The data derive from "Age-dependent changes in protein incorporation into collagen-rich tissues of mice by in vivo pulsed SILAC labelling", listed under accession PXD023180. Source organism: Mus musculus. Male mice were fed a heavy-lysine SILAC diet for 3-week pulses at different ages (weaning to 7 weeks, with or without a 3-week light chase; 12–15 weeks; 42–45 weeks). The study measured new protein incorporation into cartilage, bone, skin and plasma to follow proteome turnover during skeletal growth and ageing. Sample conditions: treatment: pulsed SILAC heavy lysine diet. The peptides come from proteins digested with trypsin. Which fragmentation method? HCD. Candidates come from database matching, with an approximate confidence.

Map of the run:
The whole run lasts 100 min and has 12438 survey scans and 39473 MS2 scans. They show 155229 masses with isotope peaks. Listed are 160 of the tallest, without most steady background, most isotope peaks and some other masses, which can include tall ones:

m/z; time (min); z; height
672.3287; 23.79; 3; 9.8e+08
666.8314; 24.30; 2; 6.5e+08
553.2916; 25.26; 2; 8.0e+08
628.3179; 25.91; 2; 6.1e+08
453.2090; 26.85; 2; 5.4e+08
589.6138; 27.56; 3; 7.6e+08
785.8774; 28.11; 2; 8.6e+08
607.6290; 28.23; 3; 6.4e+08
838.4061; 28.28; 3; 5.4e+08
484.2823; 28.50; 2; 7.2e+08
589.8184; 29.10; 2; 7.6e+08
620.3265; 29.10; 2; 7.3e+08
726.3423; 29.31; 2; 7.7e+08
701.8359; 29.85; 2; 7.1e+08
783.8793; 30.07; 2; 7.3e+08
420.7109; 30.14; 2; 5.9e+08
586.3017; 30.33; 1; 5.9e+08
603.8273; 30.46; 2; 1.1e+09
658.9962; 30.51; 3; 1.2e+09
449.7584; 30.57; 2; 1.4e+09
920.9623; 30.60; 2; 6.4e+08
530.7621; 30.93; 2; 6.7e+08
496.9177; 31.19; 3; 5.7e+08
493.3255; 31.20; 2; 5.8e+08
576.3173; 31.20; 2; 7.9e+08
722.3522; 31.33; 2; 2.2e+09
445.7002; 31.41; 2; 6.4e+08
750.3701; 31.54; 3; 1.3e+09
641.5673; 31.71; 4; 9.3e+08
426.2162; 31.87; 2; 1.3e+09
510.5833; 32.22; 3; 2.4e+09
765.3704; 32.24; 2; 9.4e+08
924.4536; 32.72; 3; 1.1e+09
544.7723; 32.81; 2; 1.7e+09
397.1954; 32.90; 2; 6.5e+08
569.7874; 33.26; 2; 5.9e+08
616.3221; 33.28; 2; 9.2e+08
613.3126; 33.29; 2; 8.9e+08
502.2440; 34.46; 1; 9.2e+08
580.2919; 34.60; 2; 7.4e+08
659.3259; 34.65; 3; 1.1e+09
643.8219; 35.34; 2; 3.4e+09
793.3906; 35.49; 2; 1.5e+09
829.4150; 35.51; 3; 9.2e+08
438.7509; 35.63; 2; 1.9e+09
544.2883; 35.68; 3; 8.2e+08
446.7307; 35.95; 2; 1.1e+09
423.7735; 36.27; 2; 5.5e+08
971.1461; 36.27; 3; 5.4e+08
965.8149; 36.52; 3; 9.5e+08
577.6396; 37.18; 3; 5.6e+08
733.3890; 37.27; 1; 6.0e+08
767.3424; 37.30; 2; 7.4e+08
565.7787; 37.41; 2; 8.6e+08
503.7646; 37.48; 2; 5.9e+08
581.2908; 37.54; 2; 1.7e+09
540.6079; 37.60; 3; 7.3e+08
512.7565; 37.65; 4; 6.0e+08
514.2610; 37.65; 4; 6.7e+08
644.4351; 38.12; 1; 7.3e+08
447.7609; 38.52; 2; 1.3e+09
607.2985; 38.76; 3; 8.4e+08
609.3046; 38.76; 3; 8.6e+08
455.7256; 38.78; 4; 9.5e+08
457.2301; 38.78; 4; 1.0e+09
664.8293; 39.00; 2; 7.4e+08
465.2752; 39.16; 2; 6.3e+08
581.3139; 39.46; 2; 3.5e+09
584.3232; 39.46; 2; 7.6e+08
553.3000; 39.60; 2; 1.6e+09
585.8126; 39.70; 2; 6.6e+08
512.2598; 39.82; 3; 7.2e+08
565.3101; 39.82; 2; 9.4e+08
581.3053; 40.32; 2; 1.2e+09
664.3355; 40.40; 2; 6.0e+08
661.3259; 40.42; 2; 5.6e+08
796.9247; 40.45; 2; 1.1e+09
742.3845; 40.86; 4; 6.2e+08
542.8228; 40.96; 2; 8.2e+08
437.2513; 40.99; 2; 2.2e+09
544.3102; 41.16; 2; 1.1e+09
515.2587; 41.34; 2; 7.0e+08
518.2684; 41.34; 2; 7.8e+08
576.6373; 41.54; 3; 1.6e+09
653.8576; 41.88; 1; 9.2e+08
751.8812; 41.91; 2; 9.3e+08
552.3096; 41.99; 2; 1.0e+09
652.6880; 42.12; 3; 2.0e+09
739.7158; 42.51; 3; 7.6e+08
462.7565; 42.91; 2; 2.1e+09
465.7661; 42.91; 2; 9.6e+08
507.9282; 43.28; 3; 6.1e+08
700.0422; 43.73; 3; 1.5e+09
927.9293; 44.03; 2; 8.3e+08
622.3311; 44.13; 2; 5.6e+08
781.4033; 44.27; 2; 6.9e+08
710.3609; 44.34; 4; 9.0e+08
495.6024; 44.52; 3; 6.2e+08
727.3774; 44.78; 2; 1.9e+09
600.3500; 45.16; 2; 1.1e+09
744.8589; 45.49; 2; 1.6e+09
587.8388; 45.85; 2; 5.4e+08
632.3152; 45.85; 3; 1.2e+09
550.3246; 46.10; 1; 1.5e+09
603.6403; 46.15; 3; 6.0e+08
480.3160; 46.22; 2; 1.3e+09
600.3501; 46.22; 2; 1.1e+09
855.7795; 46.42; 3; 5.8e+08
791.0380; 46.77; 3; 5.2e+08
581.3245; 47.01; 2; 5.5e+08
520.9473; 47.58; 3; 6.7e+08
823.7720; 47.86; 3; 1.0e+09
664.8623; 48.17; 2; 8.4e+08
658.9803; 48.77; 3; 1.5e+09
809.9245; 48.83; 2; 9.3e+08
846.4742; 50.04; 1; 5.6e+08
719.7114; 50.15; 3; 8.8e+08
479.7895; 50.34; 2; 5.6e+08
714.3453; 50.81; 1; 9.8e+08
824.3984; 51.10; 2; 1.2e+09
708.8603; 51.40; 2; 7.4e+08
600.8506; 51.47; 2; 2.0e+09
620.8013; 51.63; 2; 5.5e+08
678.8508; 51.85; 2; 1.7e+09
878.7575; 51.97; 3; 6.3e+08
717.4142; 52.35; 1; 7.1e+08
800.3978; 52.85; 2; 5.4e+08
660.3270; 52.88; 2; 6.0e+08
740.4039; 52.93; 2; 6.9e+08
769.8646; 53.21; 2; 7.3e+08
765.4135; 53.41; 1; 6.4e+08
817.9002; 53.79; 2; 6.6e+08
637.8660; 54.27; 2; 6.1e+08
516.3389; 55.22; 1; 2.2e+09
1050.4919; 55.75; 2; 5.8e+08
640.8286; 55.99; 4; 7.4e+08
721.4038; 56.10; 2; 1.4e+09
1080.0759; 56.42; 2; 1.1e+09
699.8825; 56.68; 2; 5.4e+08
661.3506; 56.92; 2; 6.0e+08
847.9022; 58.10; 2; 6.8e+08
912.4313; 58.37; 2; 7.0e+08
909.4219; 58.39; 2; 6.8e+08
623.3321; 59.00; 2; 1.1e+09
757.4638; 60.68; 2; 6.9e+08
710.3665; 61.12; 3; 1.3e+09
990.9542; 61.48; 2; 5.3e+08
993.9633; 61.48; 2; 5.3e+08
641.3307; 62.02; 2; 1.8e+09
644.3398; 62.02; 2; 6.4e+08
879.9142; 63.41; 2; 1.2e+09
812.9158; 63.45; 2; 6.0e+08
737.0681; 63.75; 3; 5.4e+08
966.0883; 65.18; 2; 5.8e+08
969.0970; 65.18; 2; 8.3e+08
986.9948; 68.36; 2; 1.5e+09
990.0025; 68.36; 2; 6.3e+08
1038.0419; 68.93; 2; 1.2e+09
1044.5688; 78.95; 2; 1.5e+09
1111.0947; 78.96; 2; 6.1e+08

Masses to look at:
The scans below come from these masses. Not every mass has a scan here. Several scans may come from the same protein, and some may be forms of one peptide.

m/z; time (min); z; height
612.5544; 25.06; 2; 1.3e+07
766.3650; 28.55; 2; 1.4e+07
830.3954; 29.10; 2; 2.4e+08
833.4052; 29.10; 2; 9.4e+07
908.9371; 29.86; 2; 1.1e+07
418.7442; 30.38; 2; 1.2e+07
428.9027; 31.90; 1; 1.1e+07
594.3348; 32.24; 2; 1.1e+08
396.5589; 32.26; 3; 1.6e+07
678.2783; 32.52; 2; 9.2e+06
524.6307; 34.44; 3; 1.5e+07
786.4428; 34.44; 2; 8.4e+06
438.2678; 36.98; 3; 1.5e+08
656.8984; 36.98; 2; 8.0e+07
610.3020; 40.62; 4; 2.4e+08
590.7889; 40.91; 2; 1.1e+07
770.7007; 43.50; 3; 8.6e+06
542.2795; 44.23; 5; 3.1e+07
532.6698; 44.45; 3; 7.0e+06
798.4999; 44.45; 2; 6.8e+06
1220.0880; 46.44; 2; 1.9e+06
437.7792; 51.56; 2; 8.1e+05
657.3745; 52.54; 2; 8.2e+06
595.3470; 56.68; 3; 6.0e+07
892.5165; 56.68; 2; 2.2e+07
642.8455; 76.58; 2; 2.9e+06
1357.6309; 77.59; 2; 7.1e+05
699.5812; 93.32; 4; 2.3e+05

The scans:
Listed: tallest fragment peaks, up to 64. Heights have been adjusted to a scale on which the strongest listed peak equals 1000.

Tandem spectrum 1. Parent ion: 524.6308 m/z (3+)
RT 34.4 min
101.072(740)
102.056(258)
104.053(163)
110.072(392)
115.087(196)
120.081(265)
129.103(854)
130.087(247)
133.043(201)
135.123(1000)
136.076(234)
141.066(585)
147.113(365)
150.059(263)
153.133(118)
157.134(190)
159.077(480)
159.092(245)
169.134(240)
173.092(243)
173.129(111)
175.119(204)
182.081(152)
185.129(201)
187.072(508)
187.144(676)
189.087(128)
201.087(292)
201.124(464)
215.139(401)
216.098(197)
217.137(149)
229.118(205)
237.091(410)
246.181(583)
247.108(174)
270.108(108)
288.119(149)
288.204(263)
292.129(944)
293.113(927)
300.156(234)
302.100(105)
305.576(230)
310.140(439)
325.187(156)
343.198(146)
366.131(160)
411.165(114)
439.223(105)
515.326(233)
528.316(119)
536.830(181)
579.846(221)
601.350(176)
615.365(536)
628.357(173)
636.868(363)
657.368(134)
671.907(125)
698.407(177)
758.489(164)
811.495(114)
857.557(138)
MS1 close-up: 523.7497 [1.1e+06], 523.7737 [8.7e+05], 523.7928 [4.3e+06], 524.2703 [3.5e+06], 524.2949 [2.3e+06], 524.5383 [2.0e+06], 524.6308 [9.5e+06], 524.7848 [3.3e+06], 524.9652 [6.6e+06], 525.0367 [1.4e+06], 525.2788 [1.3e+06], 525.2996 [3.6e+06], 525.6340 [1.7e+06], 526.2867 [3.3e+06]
Interpreted peaks:
147.113: y1+ +K
246.181: y2+ +V
758.489: y6+
857.557: y7+ +V
536.830: y9++ +SQ
601.350: y10++ +E
636.868: y11++ +A
187.072: b2+ +AD
300.156: b3+ +I
129.103: y1-H2O+
130.087: y1-NH3+
528.316: y9-NH3++
628.357: y11-NH3++
159.077: a2+
101.072: imm. Q
102.056: imm. E
Peptide matches: {"ADIAESQVNKLR[Deamidated]VK": "very likely"}
Source protein: Myosin-4 (Myh4, Q5SX39) (or a close relative)

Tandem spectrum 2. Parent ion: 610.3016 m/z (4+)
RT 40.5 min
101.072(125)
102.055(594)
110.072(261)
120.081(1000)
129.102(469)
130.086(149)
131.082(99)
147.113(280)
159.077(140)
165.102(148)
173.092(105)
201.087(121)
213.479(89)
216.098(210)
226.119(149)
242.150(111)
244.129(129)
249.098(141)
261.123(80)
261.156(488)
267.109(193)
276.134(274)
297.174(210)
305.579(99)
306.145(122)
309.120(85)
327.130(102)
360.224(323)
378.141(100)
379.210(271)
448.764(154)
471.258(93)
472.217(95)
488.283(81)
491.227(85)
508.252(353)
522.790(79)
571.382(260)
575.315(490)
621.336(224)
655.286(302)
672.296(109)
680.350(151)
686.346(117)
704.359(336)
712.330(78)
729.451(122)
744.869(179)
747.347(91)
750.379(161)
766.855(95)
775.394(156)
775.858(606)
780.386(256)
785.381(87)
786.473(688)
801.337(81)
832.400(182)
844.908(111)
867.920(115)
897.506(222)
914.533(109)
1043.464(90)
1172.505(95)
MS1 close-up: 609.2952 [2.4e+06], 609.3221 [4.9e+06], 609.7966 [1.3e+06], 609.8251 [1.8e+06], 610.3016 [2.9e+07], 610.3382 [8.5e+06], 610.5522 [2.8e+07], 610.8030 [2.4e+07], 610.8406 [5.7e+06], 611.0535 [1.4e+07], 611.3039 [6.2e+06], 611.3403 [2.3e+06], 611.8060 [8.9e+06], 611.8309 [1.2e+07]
Interpreted peaks:
147.113: y1+ +K
261.156: y2+ +N
131.082: y2++
360.224: y3+ +V
488.283: y4+ +Q
575.315: y5+ +S
704.359: y6+ +E
775.394: y7+ +A
680.350: y12++
744.869: y13++ +E
780.386: y14++ +A
844.908: y15++ +E
242.150: b2+ +IQ
379.210: b3+ +H
508.252: b4+ +E
621.336: b5+ +L
750.379: b6+ +E
775.858: b13++
832.400: b14++ +I
867.920: b15++ +A
129.102: y1-H2O+
130.086: y1-NH3+
244.129: y2-NH3+
471.258: y4-NH3+
686.346: y6-H2O+
491.227: b4-NH3+
766.855: b13-H2O++
173.092: internal EA-CO
201.087: internal EA
216.098: internal SQ
249.098: internal HE-H2O
267.109: internal HE
472.217: internal ERAD
101.072: imm. Q
102.055: imm. E
110.072: imm. H
Peptide matches: {"IQHELEEAEERADIAESQVNK": "toss-up", "LQHELEEAEERADIAESQVNK": "toss-up"}
I/L variants: identical fragment masses.
Source protein: Myosin-4 (Myh4, Q5SX39) (or a close relative)

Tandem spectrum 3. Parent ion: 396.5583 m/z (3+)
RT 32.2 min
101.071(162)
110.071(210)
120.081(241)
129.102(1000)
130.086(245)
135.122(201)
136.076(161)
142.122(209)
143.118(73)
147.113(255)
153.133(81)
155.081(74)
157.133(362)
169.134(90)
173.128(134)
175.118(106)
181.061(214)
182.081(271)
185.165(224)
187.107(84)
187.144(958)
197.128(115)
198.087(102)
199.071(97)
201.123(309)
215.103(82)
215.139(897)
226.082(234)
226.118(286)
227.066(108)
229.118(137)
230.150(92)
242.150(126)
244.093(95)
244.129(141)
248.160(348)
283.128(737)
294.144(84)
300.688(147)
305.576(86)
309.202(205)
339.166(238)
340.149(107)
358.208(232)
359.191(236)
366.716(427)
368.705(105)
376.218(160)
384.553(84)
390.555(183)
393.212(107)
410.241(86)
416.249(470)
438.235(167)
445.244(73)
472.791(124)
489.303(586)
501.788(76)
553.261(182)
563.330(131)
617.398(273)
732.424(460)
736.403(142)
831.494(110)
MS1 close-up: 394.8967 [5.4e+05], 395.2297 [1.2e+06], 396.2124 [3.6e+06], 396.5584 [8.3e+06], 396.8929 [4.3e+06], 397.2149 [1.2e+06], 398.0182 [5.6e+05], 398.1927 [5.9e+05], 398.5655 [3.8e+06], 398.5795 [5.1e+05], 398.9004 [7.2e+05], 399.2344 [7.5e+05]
Interpreted peaks:
147.113: y1+ +K
248.160: y2+ +T
376.218: y3+ +Q
489.303: y4+ +L
617.398: y5+ +K
309.202: y5++
732.424: y6+ +D
366.716: y6++
831.494: y7+ +V
416.249: y7++
472.791: y8++ +L
244.093: b2+ +QD
129.102: y1-H2O+
130.086: y1-NH3+
230.150: y2-H2O+
358.208: y3-H2O+
359.191: y3-NH3+
300.688: y5-NH3++
226.082: b2-H2O+
227.066: b2-NH3+
339.166: b3-H2O+
340.149: b3-NH3+
438.235: b4-H2O+
553.261: b5-H2O+
101.071: a1+
390.555: parent-H2O+++
187.107: internal VD-CO
201.123: internal DL-CO
215.103: internal VD
229.118: internal DL
242.150: internal LQ
244.129: internal DK
Peptide matches: {"QDLVDKLQTK": "near certain"}
Source protein: Myosin-4 (Myh4, Q5SX39)

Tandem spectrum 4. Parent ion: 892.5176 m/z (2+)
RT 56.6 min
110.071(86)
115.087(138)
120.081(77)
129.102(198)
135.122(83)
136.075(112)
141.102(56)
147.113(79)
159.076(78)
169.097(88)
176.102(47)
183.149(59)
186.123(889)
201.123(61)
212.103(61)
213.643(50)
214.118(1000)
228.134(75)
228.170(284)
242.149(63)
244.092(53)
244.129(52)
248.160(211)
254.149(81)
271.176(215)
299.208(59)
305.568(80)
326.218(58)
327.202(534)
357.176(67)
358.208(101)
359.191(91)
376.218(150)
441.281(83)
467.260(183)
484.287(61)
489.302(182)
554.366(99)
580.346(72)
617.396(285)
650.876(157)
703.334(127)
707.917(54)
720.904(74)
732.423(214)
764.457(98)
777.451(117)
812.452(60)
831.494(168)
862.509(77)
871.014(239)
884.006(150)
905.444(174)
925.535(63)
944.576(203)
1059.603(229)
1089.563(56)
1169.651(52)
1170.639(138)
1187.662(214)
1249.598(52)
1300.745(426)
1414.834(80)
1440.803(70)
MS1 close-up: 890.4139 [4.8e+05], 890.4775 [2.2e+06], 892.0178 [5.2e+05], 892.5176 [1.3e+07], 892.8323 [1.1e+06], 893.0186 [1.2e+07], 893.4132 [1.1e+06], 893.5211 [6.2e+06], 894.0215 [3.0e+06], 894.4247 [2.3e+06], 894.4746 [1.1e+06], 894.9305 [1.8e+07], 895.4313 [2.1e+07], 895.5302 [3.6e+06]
Relative to scan 3, this peptide measures about 596.37 Da heavier. The peaks in common include that scan's y1+, y2+, y3+, y4+, y5+, y6+ and y7+.
Interpreted peaks:
147.113: y1+ +K
248.160: y2+ +T
376.218: y3+ +Q
489.302: y4+ +L
617.396: y5+ +K
732.423: y6+ +D
831.494: y7+ +V
944.576: y8+ +L
1059.603: y9+ +D
1187.662: y10+ +Q
1300.745: y11+ +L
650.876: y11++
214.118: b2+ +NV
327.202: b3+ +L
484.287: b4+ +R[Deamidated]
129.102: y1-H2O+
358.208: y3-H2O+
359.191: y3-NH3+
1169.651: y10-H2O+
1170.639: y10-NH3+
1440.803: y12-NH3+
720.904: y12-NH3++
777.451: y13-NH3++
467.260: b4-NH3+
580.346: b5-NH3+
186.123: a2+
299.208: a3+
884.006: parent-NH3++
242.149: internal LQ
244.092: internal QD
244.129: internal DK
271.176: internal LR[Deamidated]
357.176: internal LQD
Peptide matches: {"NVLR[Deamidated]LQDLVDKLQTK": "very likely"}
Source protein: Myosin-4 (Myh4, Q5SX39)

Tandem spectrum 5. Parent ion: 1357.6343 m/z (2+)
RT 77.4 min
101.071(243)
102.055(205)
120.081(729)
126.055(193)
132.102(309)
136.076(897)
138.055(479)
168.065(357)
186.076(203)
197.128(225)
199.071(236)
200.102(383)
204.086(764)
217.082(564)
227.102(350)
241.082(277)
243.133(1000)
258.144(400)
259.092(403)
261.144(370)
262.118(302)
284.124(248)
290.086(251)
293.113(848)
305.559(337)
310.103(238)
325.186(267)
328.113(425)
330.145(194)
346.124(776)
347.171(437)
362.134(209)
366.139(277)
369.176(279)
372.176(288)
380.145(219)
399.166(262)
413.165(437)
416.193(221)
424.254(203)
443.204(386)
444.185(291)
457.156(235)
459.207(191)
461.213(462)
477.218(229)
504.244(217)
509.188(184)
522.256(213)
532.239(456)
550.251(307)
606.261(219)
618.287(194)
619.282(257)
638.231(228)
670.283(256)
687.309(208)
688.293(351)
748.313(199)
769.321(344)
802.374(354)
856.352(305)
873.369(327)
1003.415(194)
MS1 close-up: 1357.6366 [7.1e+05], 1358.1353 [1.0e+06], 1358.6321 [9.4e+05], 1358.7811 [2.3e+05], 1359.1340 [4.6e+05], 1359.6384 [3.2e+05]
Interpreted peaks:
132.102: y1+ +L
261.144: y2+ +E
477.218: y4+ +SE
606.261: y5+ +E
769.321: y6+ +Y
200.102: b2+ +QA
347.171: b3+ +F
461.213: b4+ +N
687.309: b6+ +PE
873.369: b8+ +GE
243.133: y2-H2O+
372.176: y3-H2O+
459.207: y4-H2O+
330.145: b3-NH3+
443.204: b4-H2O+
444.185: b4-NH3+
670.283: b6-NH3+
856.352: b8-NH3+
1003.415: b9-NH3+
101.071: a1+
258.144: internal SGL
284.124: internal PEG
328.113: internal ESE-H2O
346.124: internal ESE
362.134: internal YES-H2O
380.145: internal YES
413.165: internal PEGE
509.188: internal YESE
688.293: internal PEGEFQ
102.055: imm. E
120.081: imm. F
136.076: imm. Y
Peptide matches: {"QAFNPEGEFQRLAAQ[Deamidated]SGLYESEEL": "toss-up", "QAFNPEGEFQ[Deamidated]RLAAQSGLYESEEL": "long shot", "QAFNPEGEFQRLAAQSGLYESEEL isolated at M+1": "long shot"}
The 1 Da shift has two readings: isotope or deamidation.
Source protein: Myotilin (Myot, Q9JIF9)

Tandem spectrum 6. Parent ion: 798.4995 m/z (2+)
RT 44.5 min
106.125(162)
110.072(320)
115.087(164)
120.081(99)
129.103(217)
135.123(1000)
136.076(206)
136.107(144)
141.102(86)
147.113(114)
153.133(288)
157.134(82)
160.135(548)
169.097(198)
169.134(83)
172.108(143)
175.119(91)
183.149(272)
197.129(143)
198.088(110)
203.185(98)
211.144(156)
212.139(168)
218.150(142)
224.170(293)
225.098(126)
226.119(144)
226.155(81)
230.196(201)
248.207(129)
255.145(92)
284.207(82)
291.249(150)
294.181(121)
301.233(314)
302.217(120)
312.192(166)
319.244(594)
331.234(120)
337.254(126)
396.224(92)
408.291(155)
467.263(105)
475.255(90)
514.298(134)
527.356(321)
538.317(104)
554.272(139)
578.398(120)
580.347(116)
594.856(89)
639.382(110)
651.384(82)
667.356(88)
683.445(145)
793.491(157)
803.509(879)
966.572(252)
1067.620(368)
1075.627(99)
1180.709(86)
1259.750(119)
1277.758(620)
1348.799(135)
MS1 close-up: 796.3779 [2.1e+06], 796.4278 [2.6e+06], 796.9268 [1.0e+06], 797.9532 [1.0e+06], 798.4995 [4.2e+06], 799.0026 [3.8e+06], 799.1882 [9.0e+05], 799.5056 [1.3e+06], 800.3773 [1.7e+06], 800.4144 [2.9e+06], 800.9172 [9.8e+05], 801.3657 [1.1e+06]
Interpreted peaks:
153.133: y1+ +K[Label:13C(6)]
224.170: y2+ +A
337.254: y3+ +L
408.291: y4+ +A
578.398: y6+ +GL
803.509: y8+ +PQ
966.572: y9+ +Y
1067.620: y10+ +T
1180.709: y11+ +I
1277.758: y12+ +P
639.382: y12++
1348.799: y13+ +A
248.207: b2+ +K[Label:13C(6)]L
319.244: b3+ +A
793.491: b7+
1075.627: b10+ +PQG
538.317: b10++
594.856: b11++ +L
1259.750: b12+ +A
135.123: y1-H2O+
136.107: y1-NH3+
230.196: b2-H2O+
301.233: b3-H2O+
302.217: b3-NH3+
291.249: a3+
141.102: internal AP-CO
169.097: internal AP
183.149: internal PI-CO
211.144: internal PI
226.119: internal PQ
294.181: internal PIT-H2O
312.192: internal PIT
396.224: internal PQGL
467.263: internal PQGLA
475.255: internal PITY
580.347: internal PQGLAL
136.076: imm. Y
Peptide matches: {"K[Label:13C(6)]LAPITYPQGLALAK[Label:13C(6)]": "near certain"}
Source protein: Ras-related C3 botulinum toxin substrate 2 (Rac2, Q05144)

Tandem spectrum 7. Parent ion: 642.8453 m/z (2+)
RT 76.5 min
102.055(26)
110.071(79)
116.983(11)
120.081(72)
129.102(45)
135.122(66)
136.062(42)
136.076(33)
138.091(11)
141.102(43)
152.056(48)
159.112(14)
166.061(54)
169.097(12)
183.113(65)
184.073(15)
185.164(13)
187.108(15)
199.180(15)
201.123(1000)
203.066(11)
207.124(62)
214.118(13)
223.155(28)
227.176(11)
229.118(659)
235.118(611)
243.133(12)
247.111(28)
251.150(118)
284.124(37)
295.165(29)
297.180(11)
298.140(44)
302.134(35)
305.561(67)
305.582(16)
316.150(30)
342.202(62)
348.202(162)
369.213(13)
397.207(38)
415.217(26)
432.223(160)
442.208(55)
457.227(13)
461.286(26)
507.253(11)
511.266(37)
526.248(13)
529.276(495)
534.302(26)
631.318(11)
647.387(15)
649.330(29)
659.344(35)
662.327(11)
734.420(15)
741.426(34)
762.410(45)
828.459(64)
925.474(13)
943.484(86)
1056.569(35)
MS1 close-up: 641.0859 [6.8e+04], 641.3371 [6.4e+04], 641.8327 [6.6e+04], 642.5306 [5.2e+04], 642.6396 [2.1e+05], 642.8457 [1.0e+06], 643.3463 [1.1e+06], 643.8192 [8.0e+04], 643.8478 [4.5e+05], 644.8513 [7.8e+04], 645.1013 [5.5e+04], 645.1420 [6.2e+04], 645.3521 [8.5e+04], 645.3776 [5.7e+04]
Interpreted peaks:
295.165: y2+ +LY
432.223: y3+ +H
529.276: y4+ +P
741.426: y6+ +VL
828.459: y7+ +S
943.484: y8+ +D
1056.569: y9+ +L
229.118: b2+ +DL
342.202: b3+ +L
457.227: b4+ +D
511.266: y4-H2O+
925.474: y8-H2O+
526.248: b5-H2O+
201.123: a2+
159.112: internal SV-CO
169.097: internal SV-H2O
187.108: internal SV
199.180: internal LL-CO
203.066: internal DS
207.124: internal PH-CO
223.155: internal HL-CO
227.176: internal LL
235.118: internal PH
251.150: internal HL
284.124: internal DSV-H2O
298.140: internal LDS-H2O
302.134: internal DSV
316.150: internal LDS
348.202: internal LPH
415.217: internal LDSV
461.286: internal LPHL
110.071: imm. H
136.076: imm. Y
Peptide matches: {"DLLDSVLPHLY": "near certain"}
Source protein: Cullin-associated NEDD8-dissociated protein 1 (Cand1, Q6ZQ38)

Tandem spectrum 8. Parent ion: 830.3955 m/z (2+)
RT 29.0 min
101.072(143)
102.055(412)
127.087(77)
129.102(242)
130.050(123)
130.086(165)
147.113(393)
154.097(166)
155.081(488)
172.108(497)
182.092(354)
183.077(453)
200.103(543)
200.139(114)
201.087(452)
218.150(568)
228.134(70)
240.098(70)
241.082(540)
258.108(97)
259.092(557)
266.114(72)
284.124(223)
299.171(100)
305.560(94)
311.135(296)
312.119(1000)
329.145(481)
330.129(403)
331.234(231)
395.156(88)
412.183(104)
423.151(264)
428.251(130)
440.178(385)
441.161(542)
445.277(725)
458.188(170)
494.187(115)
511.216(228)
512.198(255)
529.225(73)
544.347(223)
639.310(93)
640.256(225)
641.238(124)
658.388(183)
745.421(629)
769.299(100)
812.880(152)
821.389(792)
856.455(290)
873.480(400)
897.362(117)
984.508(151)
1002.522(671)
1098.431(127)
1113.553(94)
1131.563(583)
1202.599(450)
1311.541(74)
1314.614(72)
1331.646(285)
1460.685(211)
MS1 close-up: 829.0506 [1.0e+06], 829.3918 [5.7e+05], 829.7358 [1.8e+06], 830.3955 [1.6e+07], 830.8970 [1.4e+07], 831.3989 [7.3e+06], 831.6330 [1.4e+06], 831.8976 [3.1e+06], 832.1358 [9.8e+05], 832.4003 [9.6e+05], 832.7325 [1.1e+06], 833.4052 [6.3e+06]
Interpreted peaks:
147.113: y1+ +K
218.150: y2+ +A
331.234: y3+ +L
445.277: y4+ +N
544.347: y5+ +V
658.388: y6+ +N
745.421: y7+ +S
873.480: y8+ +Q
1002.522: y9+ +E
1131.563: y10+ +E
1202.599: y11+ +A
1331.646: y12+ +E
1460.685: y13+ +E
200.103: b2+ +QA
329.145: b3+ +E
458.188: b4+ +E
529.225: b5+ +A
129.102: y1-H2O+
130.086: y1-NH3+
200.139: y2-H2O+
428.251: y4-NH3+
856.455: y8-NH3+
984.508: y9-H2O+
1113.553: y10-H2O+
1314.614: y12-NH3+
182.092: b2-H2O+
183.077: b2-NH3+
311.135: b3-H2O+
312.119: b3-NH3+
440.178: b4-H2O+
441.161: b4-NH3+
511.216: b5-H2O+
512.198: b5-NH3+
640.256: b6-H2O+
641.238: b6-NH3+
769.299: b7-H2O+
897.362: b8-H2O+
1098.431: b10-H2O+
1311.541: b12-H2O+
101.072: a1+
172.108: a2+
821.389: parent-H2O++
201.087: internal AE
228.134: internal NL
240.098: internal EQ-H2O
241.082: internal EE-H2O
258.108: internal EQ
259.092: internal EE
299.171: internal NLA
330.129: internal AEE
102.055: imm. E
Peptide matches: {"QAEEAEEQSNVNLAK": "near certain"}
Source protein: Myosin-4 (Myh4, Q5SX39) (or a close relative)

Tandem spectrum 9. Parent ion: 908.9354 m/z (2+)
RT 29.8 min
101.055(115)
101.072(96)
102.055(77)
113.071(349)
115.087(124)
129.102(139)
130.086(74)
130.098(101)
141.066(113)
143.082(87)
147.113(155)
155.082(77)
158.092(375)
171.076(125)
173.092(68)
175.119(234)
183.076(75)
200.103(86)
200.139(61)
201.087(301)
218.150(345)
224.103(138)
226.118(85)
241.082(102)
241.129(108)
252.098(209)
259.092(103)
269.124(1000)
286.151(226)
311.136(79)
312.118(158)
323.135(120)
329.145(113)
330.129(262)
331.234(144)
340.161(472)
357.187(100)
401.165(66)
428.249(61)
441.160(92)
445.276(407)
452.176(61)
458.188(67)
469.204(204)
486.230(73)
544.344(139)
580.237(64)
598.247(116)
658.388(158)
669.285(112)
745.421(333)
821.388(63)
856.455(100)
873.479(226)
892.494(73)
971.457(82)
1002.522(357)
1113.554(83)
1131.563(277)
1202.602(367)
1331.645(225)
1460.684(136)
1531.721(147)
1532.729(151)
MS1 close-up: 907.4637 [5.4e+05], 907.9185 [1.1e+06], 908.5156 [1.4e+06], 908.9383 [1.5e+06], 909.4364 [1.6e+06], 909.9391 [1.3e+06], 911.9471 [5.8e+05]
Relative to scan 8, this peptide measures about 157.08 Da heavier. Recurring here: scan 8's y6+, y7+, y8+, y9+, y10+, y11+, y12+ and y13+. Moved by the same mass: that scan's b2+ to 357.187 (b3+ here), b3+ to 486.230 (b4+ here).
Interpreted peaks:
147.113: y1+ +K
218.150: y2+ +A
331.234: y3+ +L
445.276: y4+ +N
544.344: y5+ +V
658.388: y6+ +N
745.421: y7+ +S
873.479: y8+ +Q
1002.522: y9+ +E
1131.563: y10+ +E
1202.602: y11+ +A
1331.645: y12+ +E
1460.684: y13+ +E
1531.721: y14+ +A
286.151: b2+ +R[Deamidated]Q
357.187: b3+ +A
486.230: b4+ +E
129.102: y1-H2O+
130.086: y1-NH3+
200.139: y2-H2O+
428.249: y4-NH3+
856.455: y8-NH3+
1113.554: y10-H2O+
821.388: y15-H2O++
269.124: b2-NH3+
340.161: b3-NH3+
469.204: b4-NH3+
598.247: b5-NH3+
669.285: b6-NH3+
130.098: a1+
173.092: internal AE-CO
183.076: internal AE-H2O
200.103: internal QA
201.087: internal AE
241.082: internal EE-H2O
259.092: internal EE
311.136: internal QAE-H2O
312.118: internal AEE-H2O
329.145: internal QAE
330.129: internal AEE
401.165: internal AEEA
458.188: internal QAEE
101.072: imm. Q
102.055: imm. E
1532.729: y14+ M+1
Peptide matches: {"R[Deamidated]QAEEAEEQSNVNLAK": "very likely"}
Source protein: Myosin-4 (Myh4, Q5SX39) (or a close relative)

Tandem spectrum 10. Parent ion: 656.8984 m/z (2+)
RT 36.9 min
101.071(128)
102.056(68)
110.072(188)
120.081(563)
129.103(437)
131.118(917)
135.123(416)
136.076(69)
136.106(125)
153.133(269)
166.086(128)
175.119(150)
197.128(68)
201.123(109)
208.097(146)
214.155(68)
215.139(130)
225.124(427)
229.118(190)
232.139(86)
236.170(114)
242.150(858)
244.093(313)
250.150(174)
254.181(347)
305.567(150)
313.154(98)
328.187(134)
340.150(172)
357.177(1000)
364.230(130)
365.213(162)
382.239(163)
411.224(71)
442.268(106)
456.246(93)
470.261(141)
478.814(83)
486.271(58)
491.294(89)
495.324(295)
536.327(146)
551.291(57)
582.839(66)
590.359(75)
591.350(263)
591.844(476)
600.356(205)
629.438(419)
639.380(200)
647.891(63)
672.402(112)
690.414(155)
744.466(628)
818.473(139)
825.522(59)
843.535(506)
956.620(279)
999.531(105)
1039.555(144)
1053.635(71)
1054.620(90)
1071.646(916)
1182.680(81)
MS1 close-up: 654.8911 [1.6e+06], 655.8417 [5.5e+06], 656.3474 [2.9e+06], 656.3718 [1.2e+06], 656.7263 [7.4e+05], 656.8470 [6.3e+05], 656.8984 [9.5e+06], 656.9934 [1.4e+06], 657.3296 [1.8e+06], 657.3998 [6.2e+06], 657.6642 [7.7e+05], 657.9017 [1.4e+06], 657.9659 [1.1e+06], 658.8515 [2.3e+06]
Interpreted peaks:
153.133: y1+ +K[Label:13C(6)]
254.181: y2+ +T
382.239: y3+ +Q
495.324: y4+ +L
629.438: y5+ +K[Label:13C(6)]
744.466: y6+ +D
843.535: y7+ +V
956.620: y8+ +L
478.814: y8++
1071.646: y9+ +D
536.327: y9++
600.356: y10++ +Q
242.150: b2+ +LQ
357.177: b3+ +D
470.261: b4+ +L
818.473: b7+ +VDK[Label:13C(6)]
135.123: y1-H2O+
136.106: y1-NH3+
236.170: y2-H2O+
364.230: y3-H2O+
365.213: y3-NH3+
825.522: y7-H2O+
1053.635: y9-H2O+
1054.620: y9-NH3+
1182.680: y10-NH3+
591.350: y10-H2O++
591.844: y10-NH3++
225.124: b2-NH3+
340.150: b3-NH3+
214.155: a2+
442.268: a4+
647.891: parent-H2O++
201.123: internal DL-CO
229.118: internal DL
244.093: internal QD
250.150: internal DK[Label:13C(6)]
328.187: internal DLV
456.246: internal QDLV
491.294: internal DK[Label:13C(6)]LQ
101.071: imm. Q
Peptide matches: {"LQDLVDK[Label:13C(6)]LQTK[Label:13C(6)]": "near certain"}
Source protein: Myosin-4 (Myh4, Q5SX39)

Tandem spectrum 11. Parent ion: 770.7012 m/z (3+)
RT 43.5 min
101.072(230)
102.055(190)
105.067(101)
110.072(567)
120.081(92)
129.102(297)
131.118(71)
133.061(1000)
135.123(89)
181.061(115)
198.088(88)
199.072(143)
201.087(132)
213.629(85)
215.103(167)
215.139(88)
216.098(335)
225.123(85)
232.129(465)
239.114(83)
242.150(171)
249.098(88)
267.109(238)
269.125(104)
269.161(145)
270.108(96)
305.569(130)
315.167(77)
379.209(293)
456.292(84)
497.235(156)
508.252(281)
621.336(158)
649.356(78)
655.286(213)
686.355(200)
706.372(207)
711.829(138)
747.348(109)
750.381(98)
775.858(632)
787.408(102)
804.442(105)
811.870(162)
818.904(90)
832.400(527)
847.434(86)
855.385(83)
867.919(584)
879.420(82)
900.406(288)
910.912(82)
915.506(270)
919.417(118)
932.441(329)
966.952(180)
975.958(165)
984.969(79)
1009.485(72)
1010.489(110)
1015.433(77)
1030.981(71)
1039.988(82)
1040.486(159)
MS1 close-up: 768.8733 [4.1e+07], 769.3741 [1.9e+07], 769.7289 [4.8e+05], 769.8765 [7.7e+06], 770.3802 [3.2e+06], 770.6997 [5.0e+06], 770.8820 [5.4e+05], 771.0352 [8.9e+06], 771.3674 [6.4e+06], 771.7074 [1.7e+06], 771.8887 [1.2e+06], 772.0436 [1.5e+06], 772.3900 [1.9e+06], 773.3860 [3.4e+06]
Interpreted peaks:
133.061: y1+ +N
232.129: y2+ +V
242.150: b2+ +IQ
379.209: b3+ +H
508.252: b4+ +E
621.336: b5+ +L
750.381: b6+ +E
879.420: b7+ +E
775.858: b13++
832.400: b14++ +I
867.919: b15++ +A
932.441: b16++ +E
975.958: b17++ +S
1039.988: b18++ +Q
215.103: y2-NH3+
225.123: b2-NH3+
966.952: b17-H2O++
1030.981: b18-H2O++
198.088: internal SQ-H2O
201.087: internal EA
216.098: internal SQ
239.114: internal HE-CO
249.098: internal HE-H2O
267.109: internal HE
315.167: internal SQV
101.072: imm. Q
102.055: imm. E
110.072: imm. H
1040.486: b18++ M+1
Peptide matches: {"IQHELEEAEERADIAESQVN": "toss-up", "LQHELEEAEERADIAESQVN": "toss-up"}
I/L variants: identical fragment masses.
Source protein: Myosin-4 (Myh4, Q5SX39) (or a close relative)

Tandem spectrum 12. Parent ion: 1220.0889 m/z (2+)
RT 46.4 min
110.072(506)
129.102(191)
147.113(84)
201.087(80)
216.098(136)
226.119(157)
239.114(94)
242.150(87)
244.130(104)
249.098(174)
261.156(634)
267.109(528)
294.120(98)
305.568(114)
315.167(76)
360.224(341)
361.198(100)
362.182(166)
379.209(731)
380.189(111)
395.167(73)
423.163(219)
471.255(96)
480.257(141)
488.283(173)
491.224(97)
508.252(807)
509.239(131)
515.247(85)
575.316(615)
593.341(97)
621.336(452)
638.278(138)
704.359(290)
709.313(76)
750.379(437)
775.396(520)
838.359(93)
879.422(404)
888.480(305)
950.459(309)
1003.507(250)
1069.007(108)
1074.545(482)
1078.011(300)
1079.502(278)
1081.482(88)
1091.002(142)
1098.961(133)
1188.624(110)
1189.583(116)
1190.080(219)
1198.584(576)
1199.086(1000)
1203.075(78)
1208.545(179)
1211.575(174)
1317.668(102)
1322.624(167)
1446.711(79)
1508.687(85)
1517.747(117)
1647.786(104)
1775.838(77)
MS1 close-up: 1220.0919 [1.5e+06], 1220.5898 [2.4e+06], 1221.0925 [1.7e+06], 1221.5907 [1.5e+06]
Interpreted peaks:
147.113: y1+ +K
261.156: y2+ +N
360.224: y3+ +V
488.283: y4+ +Q
575.316: y5+ +S
704.359: y6+ +E
775.396: y7+ +A
888.480: y8+ +I
1003.507: y9+ +D
1074.545: y10+ +A
242.150: b2+ +IQ
379.209: b3+ +H
508.252: b4+ +E
621.336: b5+ +L
750.379: b6+ +E
879.422: b7+ +E
950.459: b8+ +A
1079.502: b9+ +E
1208.545: b10+ +E
129.102: y1-H2O+
244.130: y2-NH3+
471.255: y4-NH3+
1091.002: y19-NH3++
361.198: b3-H2O+
362.182: b3-NH3+
491.224: b4-NH3+
480.257: a4+
593.341: a5+
1211.575: parent-NH3++
201.087: internal EA
216.098: internal SQ
239.114: internal HE-CO
249.098: internal HE-H2O
267.109: internal HE
315.167: internal SQV
395.167: internal QHE
509.239: internal HELE
110.072: imm. H
Peptide matches: {"IQHELEEAEER[Deamidated]ADIAESQVNK": "toss-up", "LQHELEEAEER[Deamidated]ADIAESQVNK": "toss-up"}
I/L variants: identical fragment masses.
Source protein: Myosin-4 (Myh4, Q5SX39) (or a close relative)

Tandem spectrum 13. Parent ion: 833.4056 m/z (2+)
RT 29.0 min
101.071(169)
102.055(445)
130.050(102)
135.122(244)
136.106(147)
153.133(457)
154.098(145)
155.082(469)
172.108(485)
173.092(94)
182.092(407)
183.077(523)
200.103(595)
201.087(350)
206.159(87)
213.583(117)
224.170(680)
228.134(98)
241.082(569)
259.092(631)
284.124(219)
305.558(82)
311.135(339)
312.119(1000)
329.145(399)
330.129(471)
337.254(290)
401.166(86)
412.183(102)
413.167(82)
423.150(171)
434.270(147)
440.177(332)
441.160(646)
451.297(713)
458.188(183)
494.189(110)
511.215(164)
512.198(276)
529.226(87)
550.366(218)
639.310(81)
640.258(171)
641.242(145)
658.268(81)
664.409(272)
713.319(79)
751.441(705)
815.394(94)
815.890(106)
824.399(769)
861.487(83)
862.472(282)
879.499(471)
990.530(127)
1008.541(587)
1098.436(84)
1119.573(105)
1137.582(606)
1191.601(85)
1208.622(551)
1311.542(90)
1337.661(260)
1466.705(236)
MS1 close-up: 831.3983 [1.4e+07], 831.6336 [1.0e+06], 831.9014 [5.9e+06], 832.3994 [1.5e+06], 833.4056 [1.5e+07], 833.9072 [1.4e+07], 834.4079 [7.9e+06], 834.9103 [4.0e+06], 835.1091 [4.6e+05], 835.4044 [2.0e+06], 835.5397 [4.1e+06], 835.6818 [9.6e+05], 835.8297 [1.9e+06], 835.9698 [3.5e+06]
Against scan 8, this peptide measures about 6.02 Da heavier. Shared peaks include scan 8's b2+, b3+, b4+ and b5+. Moved by the same mass: that scan's y1+ to 153.133, y2+ to 224.170, y3+ to 337.254, y4+ to 451.297, y5+ to 550.366.
Interpreted peaks:
153.133: y1+ +K[Label:13C(6)]
224.170: y2+ +A
337.254: y3+ +L
451.297: y4+ +N
550.366: y5+ +V
664.409: y6+ +N
751.441: y7+ +S
879.499: y8+ +Q
1008.541: y9+ +E
1137.582: y10+ +E
1208.622: y11+ +A
1337.661: y12+ +E
1466.705: y13+ +E
200.103: b2+ +QA
329.145: b3+ +E
458.188: b4+ +E
529.226: b5+ +A
658.268: b6+ +E
135.122: y1-H2O+
136.106: y1-NH3+
206.159: y2-H2O+
434.270: y4-NH3+
861.487: y8-H2O+
862.472: y8-NH3+
990.530: y9-H2O+
1119.573: y10-H2O+
1191.601: y11-NH3+
182.092: b2-H2O+
183.077: b2-NH3+
311.135: b3-H2O+
312.119: b3-NH3+
440.177: b4-H2O+
441.160: b4-NH3+
511.215: b5-H2O+
512.198: b5-NH3+
640.258: b6-H2O+
641.242: b6-NH3+
1098.436: b10-H2O+
1311.542: b12-H2O+
101.071: a1+
172.108: a2+
824.399: parent-H2O++
173.092: internal AE-CO
201.087: internal AE
228.134: internal NL
241.082: internal EE-H2O
259.092: internal EE
330.129: internal AEE
401.166: internal AEEA
102.055: imm. E
Peptide matches: {"QAEEAEEQSNVNLAK[Label:13C(6)]": "near certain"}
Source protein: Myosin-4 (Myh4, Q5SX39) (or a close relative)

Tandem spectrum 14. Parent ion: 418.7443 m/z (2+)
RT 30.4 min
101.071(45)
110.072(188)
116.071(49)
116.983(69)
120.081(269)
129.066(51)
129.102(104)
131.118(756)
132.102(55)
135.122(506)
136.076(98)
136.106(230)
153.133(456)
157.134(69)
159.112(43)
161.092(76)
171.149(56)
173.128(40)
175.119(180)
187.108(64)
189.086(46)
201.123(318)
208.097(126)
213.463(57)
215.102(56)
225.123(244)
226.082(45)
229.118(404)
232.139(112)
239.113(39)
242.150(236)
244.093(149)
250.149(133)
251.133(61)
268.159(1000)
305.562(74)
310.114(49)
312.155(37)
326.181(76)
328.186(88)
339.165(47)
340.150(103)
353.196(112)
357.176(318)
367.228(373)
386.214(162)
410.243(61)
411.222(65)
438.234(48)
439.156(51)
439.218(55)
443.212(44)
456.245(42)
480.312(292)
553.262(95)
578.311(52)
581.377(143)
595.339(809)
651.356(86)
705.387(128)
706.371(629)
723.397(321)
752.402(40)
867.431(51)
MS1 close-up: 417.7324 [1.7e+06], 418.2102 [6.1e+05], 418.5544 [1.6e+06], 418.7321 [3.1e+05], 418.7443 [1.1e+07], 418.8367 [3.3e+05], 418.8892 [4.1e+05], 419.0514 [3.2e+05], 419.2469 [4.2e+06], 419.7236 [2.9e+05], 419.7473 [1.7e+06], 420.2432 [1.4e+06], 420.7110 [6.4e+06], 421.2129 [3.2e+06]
Against scan 10, the neutral mass is about 476.31 Da lighter. The peaks in common include that scan's b2+, b3+ and y1+. Moved by the same mass: scan 10's y6+ to 268.159 (y2+ here), y7+ to 367.228 (y3+ here), y8+ to 480.312 (y4+ here), y9+ to 595.339 (y5+ here).
Interpreted peaks:
153.133: y1+ +K[Label:13C(6)]
268.159: y2+ +D
367.228: y3+ +V
480.312: y4+ +L
595.339: y5+ +D
723.397: y6+ +Q
242.150: b2+ +LQ
357.176: b3+ +D
135.122: y1-H2O+
136.106: y1-NH3+
250.149: y2-H2O+
251.133: y2-NH3+
578.311: y5-NH3+
705.387: y6-H2O+
706.371: y6-NH3+
353.196: y6-H2O++
225.123: b2-NH3+
339.165: b3-H2O+
340.150: b3-NH3+
187.108: internal VD-CO
201.123: internal DL-CO
215.102: internal VD
229.118: internal DL
244.093: internal QD
328.186: internal DLV
443.212: internal DLVD
456.245: internal QDLV
101.071: imm. Q
Peptide matches: {"LQDLVDK[Label:13C(6)]": "near certain"}
Source protein: Myosin-4 (Myh4, Q5SX39) (or a close relative)

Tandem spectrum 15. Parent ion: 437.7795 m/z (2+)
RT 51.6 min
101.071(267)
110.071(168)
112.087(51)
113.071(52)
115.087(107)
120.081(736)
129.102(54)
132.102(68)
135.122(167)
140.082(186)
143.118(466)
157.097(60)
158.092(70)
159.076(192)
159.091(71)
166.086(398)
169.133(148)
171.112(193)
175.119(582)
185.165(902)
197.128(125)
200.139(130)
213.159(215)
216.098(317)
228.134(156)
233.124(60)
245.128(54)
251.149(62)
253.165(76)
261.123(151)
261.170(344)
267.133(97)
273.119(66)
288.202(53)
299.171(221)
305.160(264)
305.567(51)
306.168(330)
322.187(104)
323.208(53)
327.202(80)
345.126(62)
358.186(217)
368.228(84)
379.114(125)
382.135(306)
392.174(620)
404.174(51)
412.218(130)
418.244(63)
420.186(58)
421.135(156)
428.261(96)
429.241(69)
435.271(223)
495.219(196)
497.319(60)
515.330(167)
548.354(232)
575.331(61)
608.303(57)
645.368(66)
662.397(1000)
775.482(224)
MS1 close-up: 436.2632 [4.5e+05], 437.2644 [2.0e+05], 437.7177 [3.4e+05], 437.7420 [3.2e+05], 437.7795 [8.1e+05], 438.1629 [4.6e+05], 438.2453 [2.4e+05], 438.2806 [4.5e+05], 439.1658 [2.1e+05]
Interpreted peaks:
175.119: y1+ +R
288.202: y2+ +I
548.354: y4+ +FL
662.397: y5+ +N
775.482: y6+ +L
213.159: b2+ +VL
327.202: b3+ +N
158.092: y1-NH3+
645.368: y5-NH3+
185.165: a2+
112.087: imm. R-NH3
120.081: imm. F
Peptide matches: {"VLNFLIR": "long shot", "VLNFLLR": "long shot"}
I/L variants: identical fragment masses.
Source protein: U3 small nucleolar RNA-associated protein 15 homolog (Utp15, Q8C7V3) (or a close relative), if the peptide is right

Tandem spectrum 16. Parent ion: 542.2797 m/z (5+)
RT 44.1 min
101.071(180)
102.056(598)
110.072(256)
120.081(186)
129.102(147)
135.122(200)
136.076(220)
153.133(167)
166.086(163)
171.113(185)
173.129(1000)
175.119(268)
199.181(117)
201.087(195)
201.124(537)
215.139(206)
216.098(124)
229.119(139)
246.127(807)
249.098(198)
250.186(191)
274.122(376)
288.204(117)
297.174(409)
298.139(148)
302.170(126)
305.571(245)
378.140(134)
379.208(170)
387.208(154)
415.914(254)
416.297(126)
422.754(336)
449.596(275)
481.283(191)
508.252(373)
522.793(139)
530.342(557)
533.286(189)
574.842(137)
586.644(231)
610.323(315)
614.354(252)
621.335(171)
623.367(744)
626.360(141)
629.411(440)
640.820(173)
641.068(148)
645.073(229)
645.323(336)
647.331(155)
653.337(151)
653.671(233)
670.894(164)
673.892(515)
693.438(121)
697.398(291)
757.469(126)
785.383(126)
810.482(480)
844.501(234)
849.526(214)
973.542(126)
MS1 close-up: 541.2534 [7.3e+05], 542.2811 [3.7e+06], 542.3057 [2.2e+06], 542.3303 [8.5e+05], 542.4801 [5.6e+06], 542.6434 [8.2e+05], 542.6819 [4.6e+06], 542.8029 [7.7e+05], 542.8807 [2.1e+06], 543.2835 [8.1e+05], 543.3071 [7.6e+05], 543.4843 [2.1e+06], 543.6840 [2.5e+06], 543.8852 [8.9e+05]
Interpreted peaks:
175.119: y1+ +R
288.204: y2+ +L
416.297: y3+ +K
530.342: y4+ +N
629.411: y5+ +V
757.469: y6+ +Q
844.501: y7+ +S
422.754: y7++
973.542: y8+ +E
522.793: y9++ +A
586.644: y15+++
610.323: y16+++ +A
653.337: y17+++ +E
379.208: b3+ +IQH
508.252: b4+ +E
621.335: b5+ +L
101.071: imm. Q
102.056: imm. E
110.072: imm. H
653.671: y17+++ M+1
Peptide matches: {"IQHELEEAEERADIAESQVNKLR": "toss-up", "LQHELEEAEERADIAESQVNKLR": "toss-up"}
I/L variants: identical fragment masses.
Source protein: Myosin-4 (Myh4, Q5SX39) (or a close relative)

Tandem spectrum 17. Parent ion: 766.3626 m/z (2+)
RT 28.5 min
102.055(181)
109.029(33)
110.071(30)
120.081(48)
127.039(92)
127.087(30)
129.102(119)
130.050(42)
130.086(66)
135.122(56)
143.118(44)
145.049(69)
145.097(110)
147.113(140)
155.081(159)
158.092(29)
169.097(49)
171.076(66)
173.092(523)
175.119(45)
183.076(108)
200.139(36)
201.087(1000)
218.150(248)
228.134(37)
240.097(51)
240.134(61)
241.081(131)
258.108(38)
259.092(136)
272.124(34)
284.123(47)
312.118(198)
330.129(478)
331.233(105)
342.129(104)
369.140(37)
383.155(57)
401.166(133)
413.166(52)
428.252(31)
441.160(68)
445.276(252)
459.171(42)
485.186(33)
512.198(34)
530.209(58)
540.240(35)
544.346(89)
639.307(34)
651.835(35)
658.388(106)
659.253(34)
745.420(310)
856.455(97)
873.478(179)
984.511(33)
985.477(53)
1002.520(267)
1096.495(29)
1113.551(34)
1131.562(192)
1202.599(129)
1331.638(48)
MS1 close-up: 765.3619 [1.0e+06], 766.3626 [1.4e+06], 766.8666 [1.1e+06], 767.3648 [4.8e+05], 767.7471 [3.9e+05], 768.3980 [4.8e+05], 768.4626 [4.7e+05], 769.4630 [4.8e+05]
Relative to scan 8, this peptide measures about 128.07 Da lighter. The peaks in common include scan 8's y5+, y6+, y7+, y8+, y9+, y10+, y11+ and y12+. Shifted by that mass: scan 8's b4+ to 330.129 (b3+ here), b5+ to 401.166 (b4+ here).
Interpreted peaks:
147.113: y1+ +K
218.150: y2+ +A
331.233: y3+ +L
445.276: y4+ +N
544.346: y5+ +V
658.388: y6+ +N
745.420: y7+ +S
873.478: y8+ +Q
1002.520: y9+ +E
1131.562: y10+ +E
1202.599: y11+ +A
1331.638: y12+ +E
201.087: b2+ +AE
330.129: b3+ +E
401.166: b4+ +A
530.209: b5+ +E
659.253: b6+ +E
129.102: y1-H2O+
130.086: y1-NH3+
200.139: y2-H2O+
428.252: y4-NH3+
856.455: y8-NH3+
984.511: y9-H2O+
1113.551: y10-H2O+
183.076: b2-H2O+
312.118: b3-H2O+
383.155: b4-H2O+
512.198: b5-H2O+
173.092: a2+
228.134: internal NL
240.097: internal EQ-H2O
241.081: internal EE-H2O
258.108: internal EQ
259.092: internal EE
459.171: internal EEAE
102.055: imm. E
Peptide matches: {"AEEAEEQSNVNLAK": "near certain"}
Source protein: Myosin-4 (Myh4, Q5SX39) (or a close relative)

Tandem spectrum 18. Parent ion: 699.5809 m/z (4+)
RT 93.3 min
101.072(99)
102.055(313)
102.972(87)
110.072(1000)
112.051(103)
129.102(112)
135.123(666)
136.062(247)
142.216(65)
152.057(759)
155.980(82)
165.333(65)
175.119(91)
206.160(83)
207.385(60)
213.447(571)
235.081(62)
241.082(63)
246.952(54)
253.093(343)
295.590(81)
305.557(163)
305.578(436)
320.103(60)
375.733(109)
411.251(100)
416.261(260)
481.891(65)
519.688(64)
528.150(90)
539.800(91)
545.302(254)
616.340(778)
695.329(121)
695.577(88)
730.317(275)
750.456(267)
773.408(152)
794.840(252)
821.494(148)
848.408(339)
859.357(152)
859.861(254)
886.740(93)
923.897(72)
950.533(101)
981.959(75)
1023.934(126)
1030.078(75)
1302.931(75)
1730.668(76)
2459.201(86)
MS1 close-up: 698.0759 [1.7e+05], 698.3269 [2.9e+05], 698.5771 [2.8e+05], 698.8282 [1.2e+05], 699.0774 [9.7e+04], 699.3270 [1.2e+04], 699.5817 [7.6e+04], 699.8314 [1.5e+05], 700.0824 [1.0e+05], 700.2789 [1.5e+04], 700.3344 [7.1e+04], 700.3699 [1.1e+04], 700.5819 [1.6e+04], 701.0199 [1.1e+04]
Interpreted peaks:
175.119: y1+ +R
416.261: y3+ +LQ
545.302: y4+ +E
616.340: y5+ +A
253.093: b2+ +HD
528.150: b4+ +C[Carbamidomethyl]D
730.317: b11++
794.840: b12++ +E
859.357: b13++ +E
235.081: b2-H2O+
101.072: imm. Q
102.055: imm. E
110.072: imm. H
859.861: b13++ M+1
Peptide matches: {"HDC[Carbamidomethyl]DLLREQYEEEMEAKAELQR isolated at M+3": "very likely"}
Source protein: Myosin-6 (Myh6, Q02566)

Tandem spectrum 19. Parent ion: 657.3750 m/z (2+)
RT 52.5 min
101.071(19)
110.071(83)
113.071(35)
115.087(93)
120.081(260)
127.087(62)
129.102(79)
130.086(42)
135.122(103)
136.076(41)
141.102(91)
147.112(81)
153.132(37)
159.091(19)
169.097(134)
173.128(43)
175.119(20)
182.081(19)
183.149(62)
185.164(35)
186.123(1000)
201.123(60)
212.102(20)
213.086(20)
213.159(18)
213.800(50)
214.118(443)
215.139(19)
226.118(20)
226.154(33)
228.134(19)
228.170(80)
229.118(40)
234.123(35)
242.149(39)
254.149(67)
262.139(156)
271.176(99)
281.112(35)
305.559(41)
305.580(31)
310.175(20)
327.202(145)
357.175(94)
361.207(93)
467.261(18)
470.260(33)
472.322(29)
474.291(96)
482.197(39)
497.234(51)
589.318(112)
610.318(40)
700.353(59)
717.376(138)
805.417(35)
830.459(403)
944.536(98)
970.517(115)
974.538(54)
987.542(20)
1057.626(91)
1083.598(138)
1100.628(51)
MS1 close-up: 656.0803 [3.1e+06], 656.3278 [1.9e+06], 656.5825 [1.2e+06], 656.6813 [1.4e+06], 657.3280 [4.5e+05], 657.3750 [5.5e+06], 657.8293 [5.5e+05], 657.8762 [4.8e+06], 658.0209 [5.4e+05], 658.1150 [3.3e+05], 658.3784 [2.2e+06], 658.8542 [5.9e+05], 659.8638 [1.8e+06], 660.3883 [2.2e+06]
Against scan 4, this peptide measures about 470.29 Da lighter. Shared peaks include scan 4's b2+, b3+ and y1+. Shifted by that mass: scan 4's y6+ to 262.139 (y2+ here), y7+ to 361.207 (y3+ here), y8+ to 474.291 (y4+ here), y9+ to 589.318 (y5+ here), y10+ to 717.376 (y6+ here).
Interpreted peaks:
147.112: y1+ +K
262.139: y2+ +D
361.207: y3+ +V
474.291: y4+ +L
589.318: y5+ +D
717.376: y6+ +Q
830.459: y7+ +L
987.542: y8+ +R[Deamidated]
1100.628: y9+ +L
214.118: b2+ +NV
327.202: b3+ +L
129.102: y1-H2O+
130.086: y1-NH3+
700.353: y6-NH3+
970.517: y8-NH3+
1083.598: y9-NH3+
310.175: b3-NH3+
467.261: b4-NH3+
186.123: a2+
185.164: internal VL-CO
201.123: internal DL-CO
213.159: internal VL
229.118: internal DL
242.149: internal LQ
271.176: internal LR[Deamidated]
357.175: internal LQD
470.260: internal LQDL
101.071: imm. Q
Peptide matches: {"NVLR[Deamidated]LQDLVDK": "very likely"}
Source protein: Myosin-4 (Myh4, Q5SX39) (or a close relative)

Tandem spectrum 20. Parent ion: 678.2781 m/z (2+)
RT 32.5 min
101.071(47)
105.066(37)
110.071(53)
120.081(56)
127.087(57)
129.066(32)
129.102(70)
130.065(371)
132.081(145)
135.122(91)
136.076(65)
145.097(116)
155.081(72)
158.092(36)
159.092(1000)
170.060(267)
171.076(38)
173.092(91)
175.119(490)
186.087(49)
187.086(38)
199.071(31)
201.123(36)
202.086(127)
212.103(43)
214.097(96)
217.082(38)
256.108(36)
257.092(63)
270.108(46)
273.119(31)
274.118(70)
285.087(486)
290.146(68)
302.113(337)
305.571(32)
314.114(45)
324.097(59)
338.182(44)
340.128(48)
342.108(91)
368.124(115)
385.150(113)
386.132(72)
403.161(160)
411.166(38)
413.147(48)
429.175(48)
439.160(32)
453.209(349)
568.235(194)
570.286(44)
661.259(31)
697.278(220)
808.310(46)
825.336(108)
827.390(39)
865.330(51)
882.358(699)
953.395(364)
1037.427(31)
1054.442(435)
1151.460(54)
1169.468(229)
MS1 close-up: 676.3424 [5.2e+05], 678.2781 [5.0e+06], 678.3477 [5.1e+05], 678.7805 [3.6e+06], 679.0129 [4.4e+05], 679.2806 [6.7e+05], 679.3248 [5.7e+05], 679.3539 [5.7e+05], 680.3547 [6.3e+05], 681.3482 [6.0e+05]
Interpreted peaks:
175.119: y1+ +R
290.146: y2+ +D
453.209: y3+ +Y
568.235: y4+ +D
697.278: y5+ +E
825.336: y6+ +Q
882.358: y7+ +G
953.395: y8+ +A
1054.442: y9+ +T
1169.468: y10+ +D
302.113: b2+ +WD
403.161: b3+ +T
158.092: y1-NH3+
273.119: y2-NH3+
808.310: y6-NH3+
865.330: y7-NH3+
1151.460: y10-H2O+
385.150: b3-H2O+
274.118: a2+
129.066: internal AG
145.097: internal TA-CO
155.081: internal TA-H2O
173.092: internal TA
186.087: internal GQ
199.071: internal DT-H2O
217.082: internal DT
101.071: imm. Q
136.076: imm. Y
159.092: imm. W
Peptide matches: {"WDTAGQEDYDR": "near certain"}
Source protein: Ras-related C3 botulinum toxin substrate 2 (Rac2, Q05144) (or a close relative)

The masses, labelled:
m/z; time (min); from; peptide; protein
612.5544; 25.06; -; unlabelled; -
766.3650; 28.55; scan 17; AEEAEEQSNVNLAK; Myh4 (or a close relative)
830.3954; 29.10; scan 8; QAEEAEEQSNVNLAK; Myh4 (or a close relative)
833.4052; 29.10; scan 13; QAEEAEEQSNVNLAK[Label:13C(6)]; Myh4 (or a close relative)
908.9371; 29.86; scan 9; R[Deamidated]QAEEAEEQSNVNLAK; Myh4 (or a close relative)
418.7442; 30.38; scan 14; LQDLVDK[Label:13C(6)]; Myh4 (or a close relative)
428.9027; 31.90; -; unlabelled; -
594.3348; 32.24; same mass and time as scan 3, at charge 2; QDLVDKLQTK; Myh4
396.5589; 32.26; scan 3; QDLVDKLQTK; Myh4
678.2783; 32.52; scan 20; WDTAGQEDYDR; Rac2 (or a close relative)
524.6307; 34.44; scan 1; ADIAESQVNKLR[Deamidated]VK; Myh4 (or a close relative)
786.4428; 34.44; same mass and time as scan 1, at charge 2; ADIAESQVNKLR[Deamidated]VK; Myh4 (or a close relative)
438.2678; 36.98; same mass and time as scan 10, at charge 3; LQDLVDK[Label:13C(6)]LQTK[Label:13C(6)]; Myh4
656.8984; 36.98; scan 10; LQDLVDK[Label:13C(6)]LQTK[Label:13C(6)]; Myh4
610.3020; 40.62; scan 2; IQHELEEAEERADIAESQVNK (I or L uncertain); Myh4 (or a close relative)
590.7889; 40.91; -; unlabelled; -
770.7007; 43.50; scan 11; IQHELEEAEERADIAESQVN (I or L uncertain); Myh4 (or a close relative)
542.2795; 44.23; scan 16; IQHELEEAEERADIAESQVNKLR (I or L uncertain); Myh4 (or a close relative)
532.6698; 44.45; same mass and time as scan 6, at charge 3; K[Label:13C(6)]LAPITYPQGLALAK[Label:13C(6)]; Rac2
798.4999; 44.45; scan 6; K[Label:13C(6)]LAPITYPQGLALAK[Label:13C(6)]; Rac2
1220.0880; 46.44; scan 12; IQHELEEAEER[Deamidated]ADIAESQVNK (I or L uncertain); Myh4 (or a close relative)
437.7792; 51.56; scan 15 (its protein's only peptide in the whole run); VLNFLIR (only a guess); Utp15 (or a close relative), if the peptide is right (rests on one peptide)
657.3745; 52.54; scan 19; NVLR[Deamidated]LQDLVDK; Myh4 (or a close relative)
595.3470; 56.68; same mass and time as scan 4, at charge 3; NVLR[Deamidated]LQDLVDKLQTK; Myh4
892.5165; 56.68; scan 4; NVLR[Deamidated]LQDLVDKLQTK; Myh4
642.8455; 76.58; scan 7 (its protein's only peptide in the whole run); DLLDSVLPHLY; Cand1 (rests on one peptide)
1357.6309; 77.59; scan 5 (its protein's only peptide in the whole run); QAFNPEGEFQRLAAQ[Deamidated]SGLYESEEL (uncertain); Myot (rests on one peptide)
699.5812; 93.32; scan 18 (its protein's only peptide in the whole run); HDC[Carbamidomethyl]DLLREQYEEEMEAKAELQR isolated at M+3; Myh6 (rests on one peptide)

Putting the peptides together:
- Scans 1, 2, 3, 4, 8, 9, 10, 11, 12, 13, 14, 16, 17 and 19: 12 peptides of Myosin-4 (Myh4, Q5SX39). These scans cover residues 1864-1878, 1884-1899 and 1903-1927 of its 1939 residues. 9 of the peptides could also come from a close relative.
- Scans 6 and 20: 2 peptides of Ras-related C3 botulinum toxin substrate 2 (Rac2, Q05144). These scans cover residues 56-66 and 133-147 of its 192 residues. 1 of the peptides could also come from a close relative.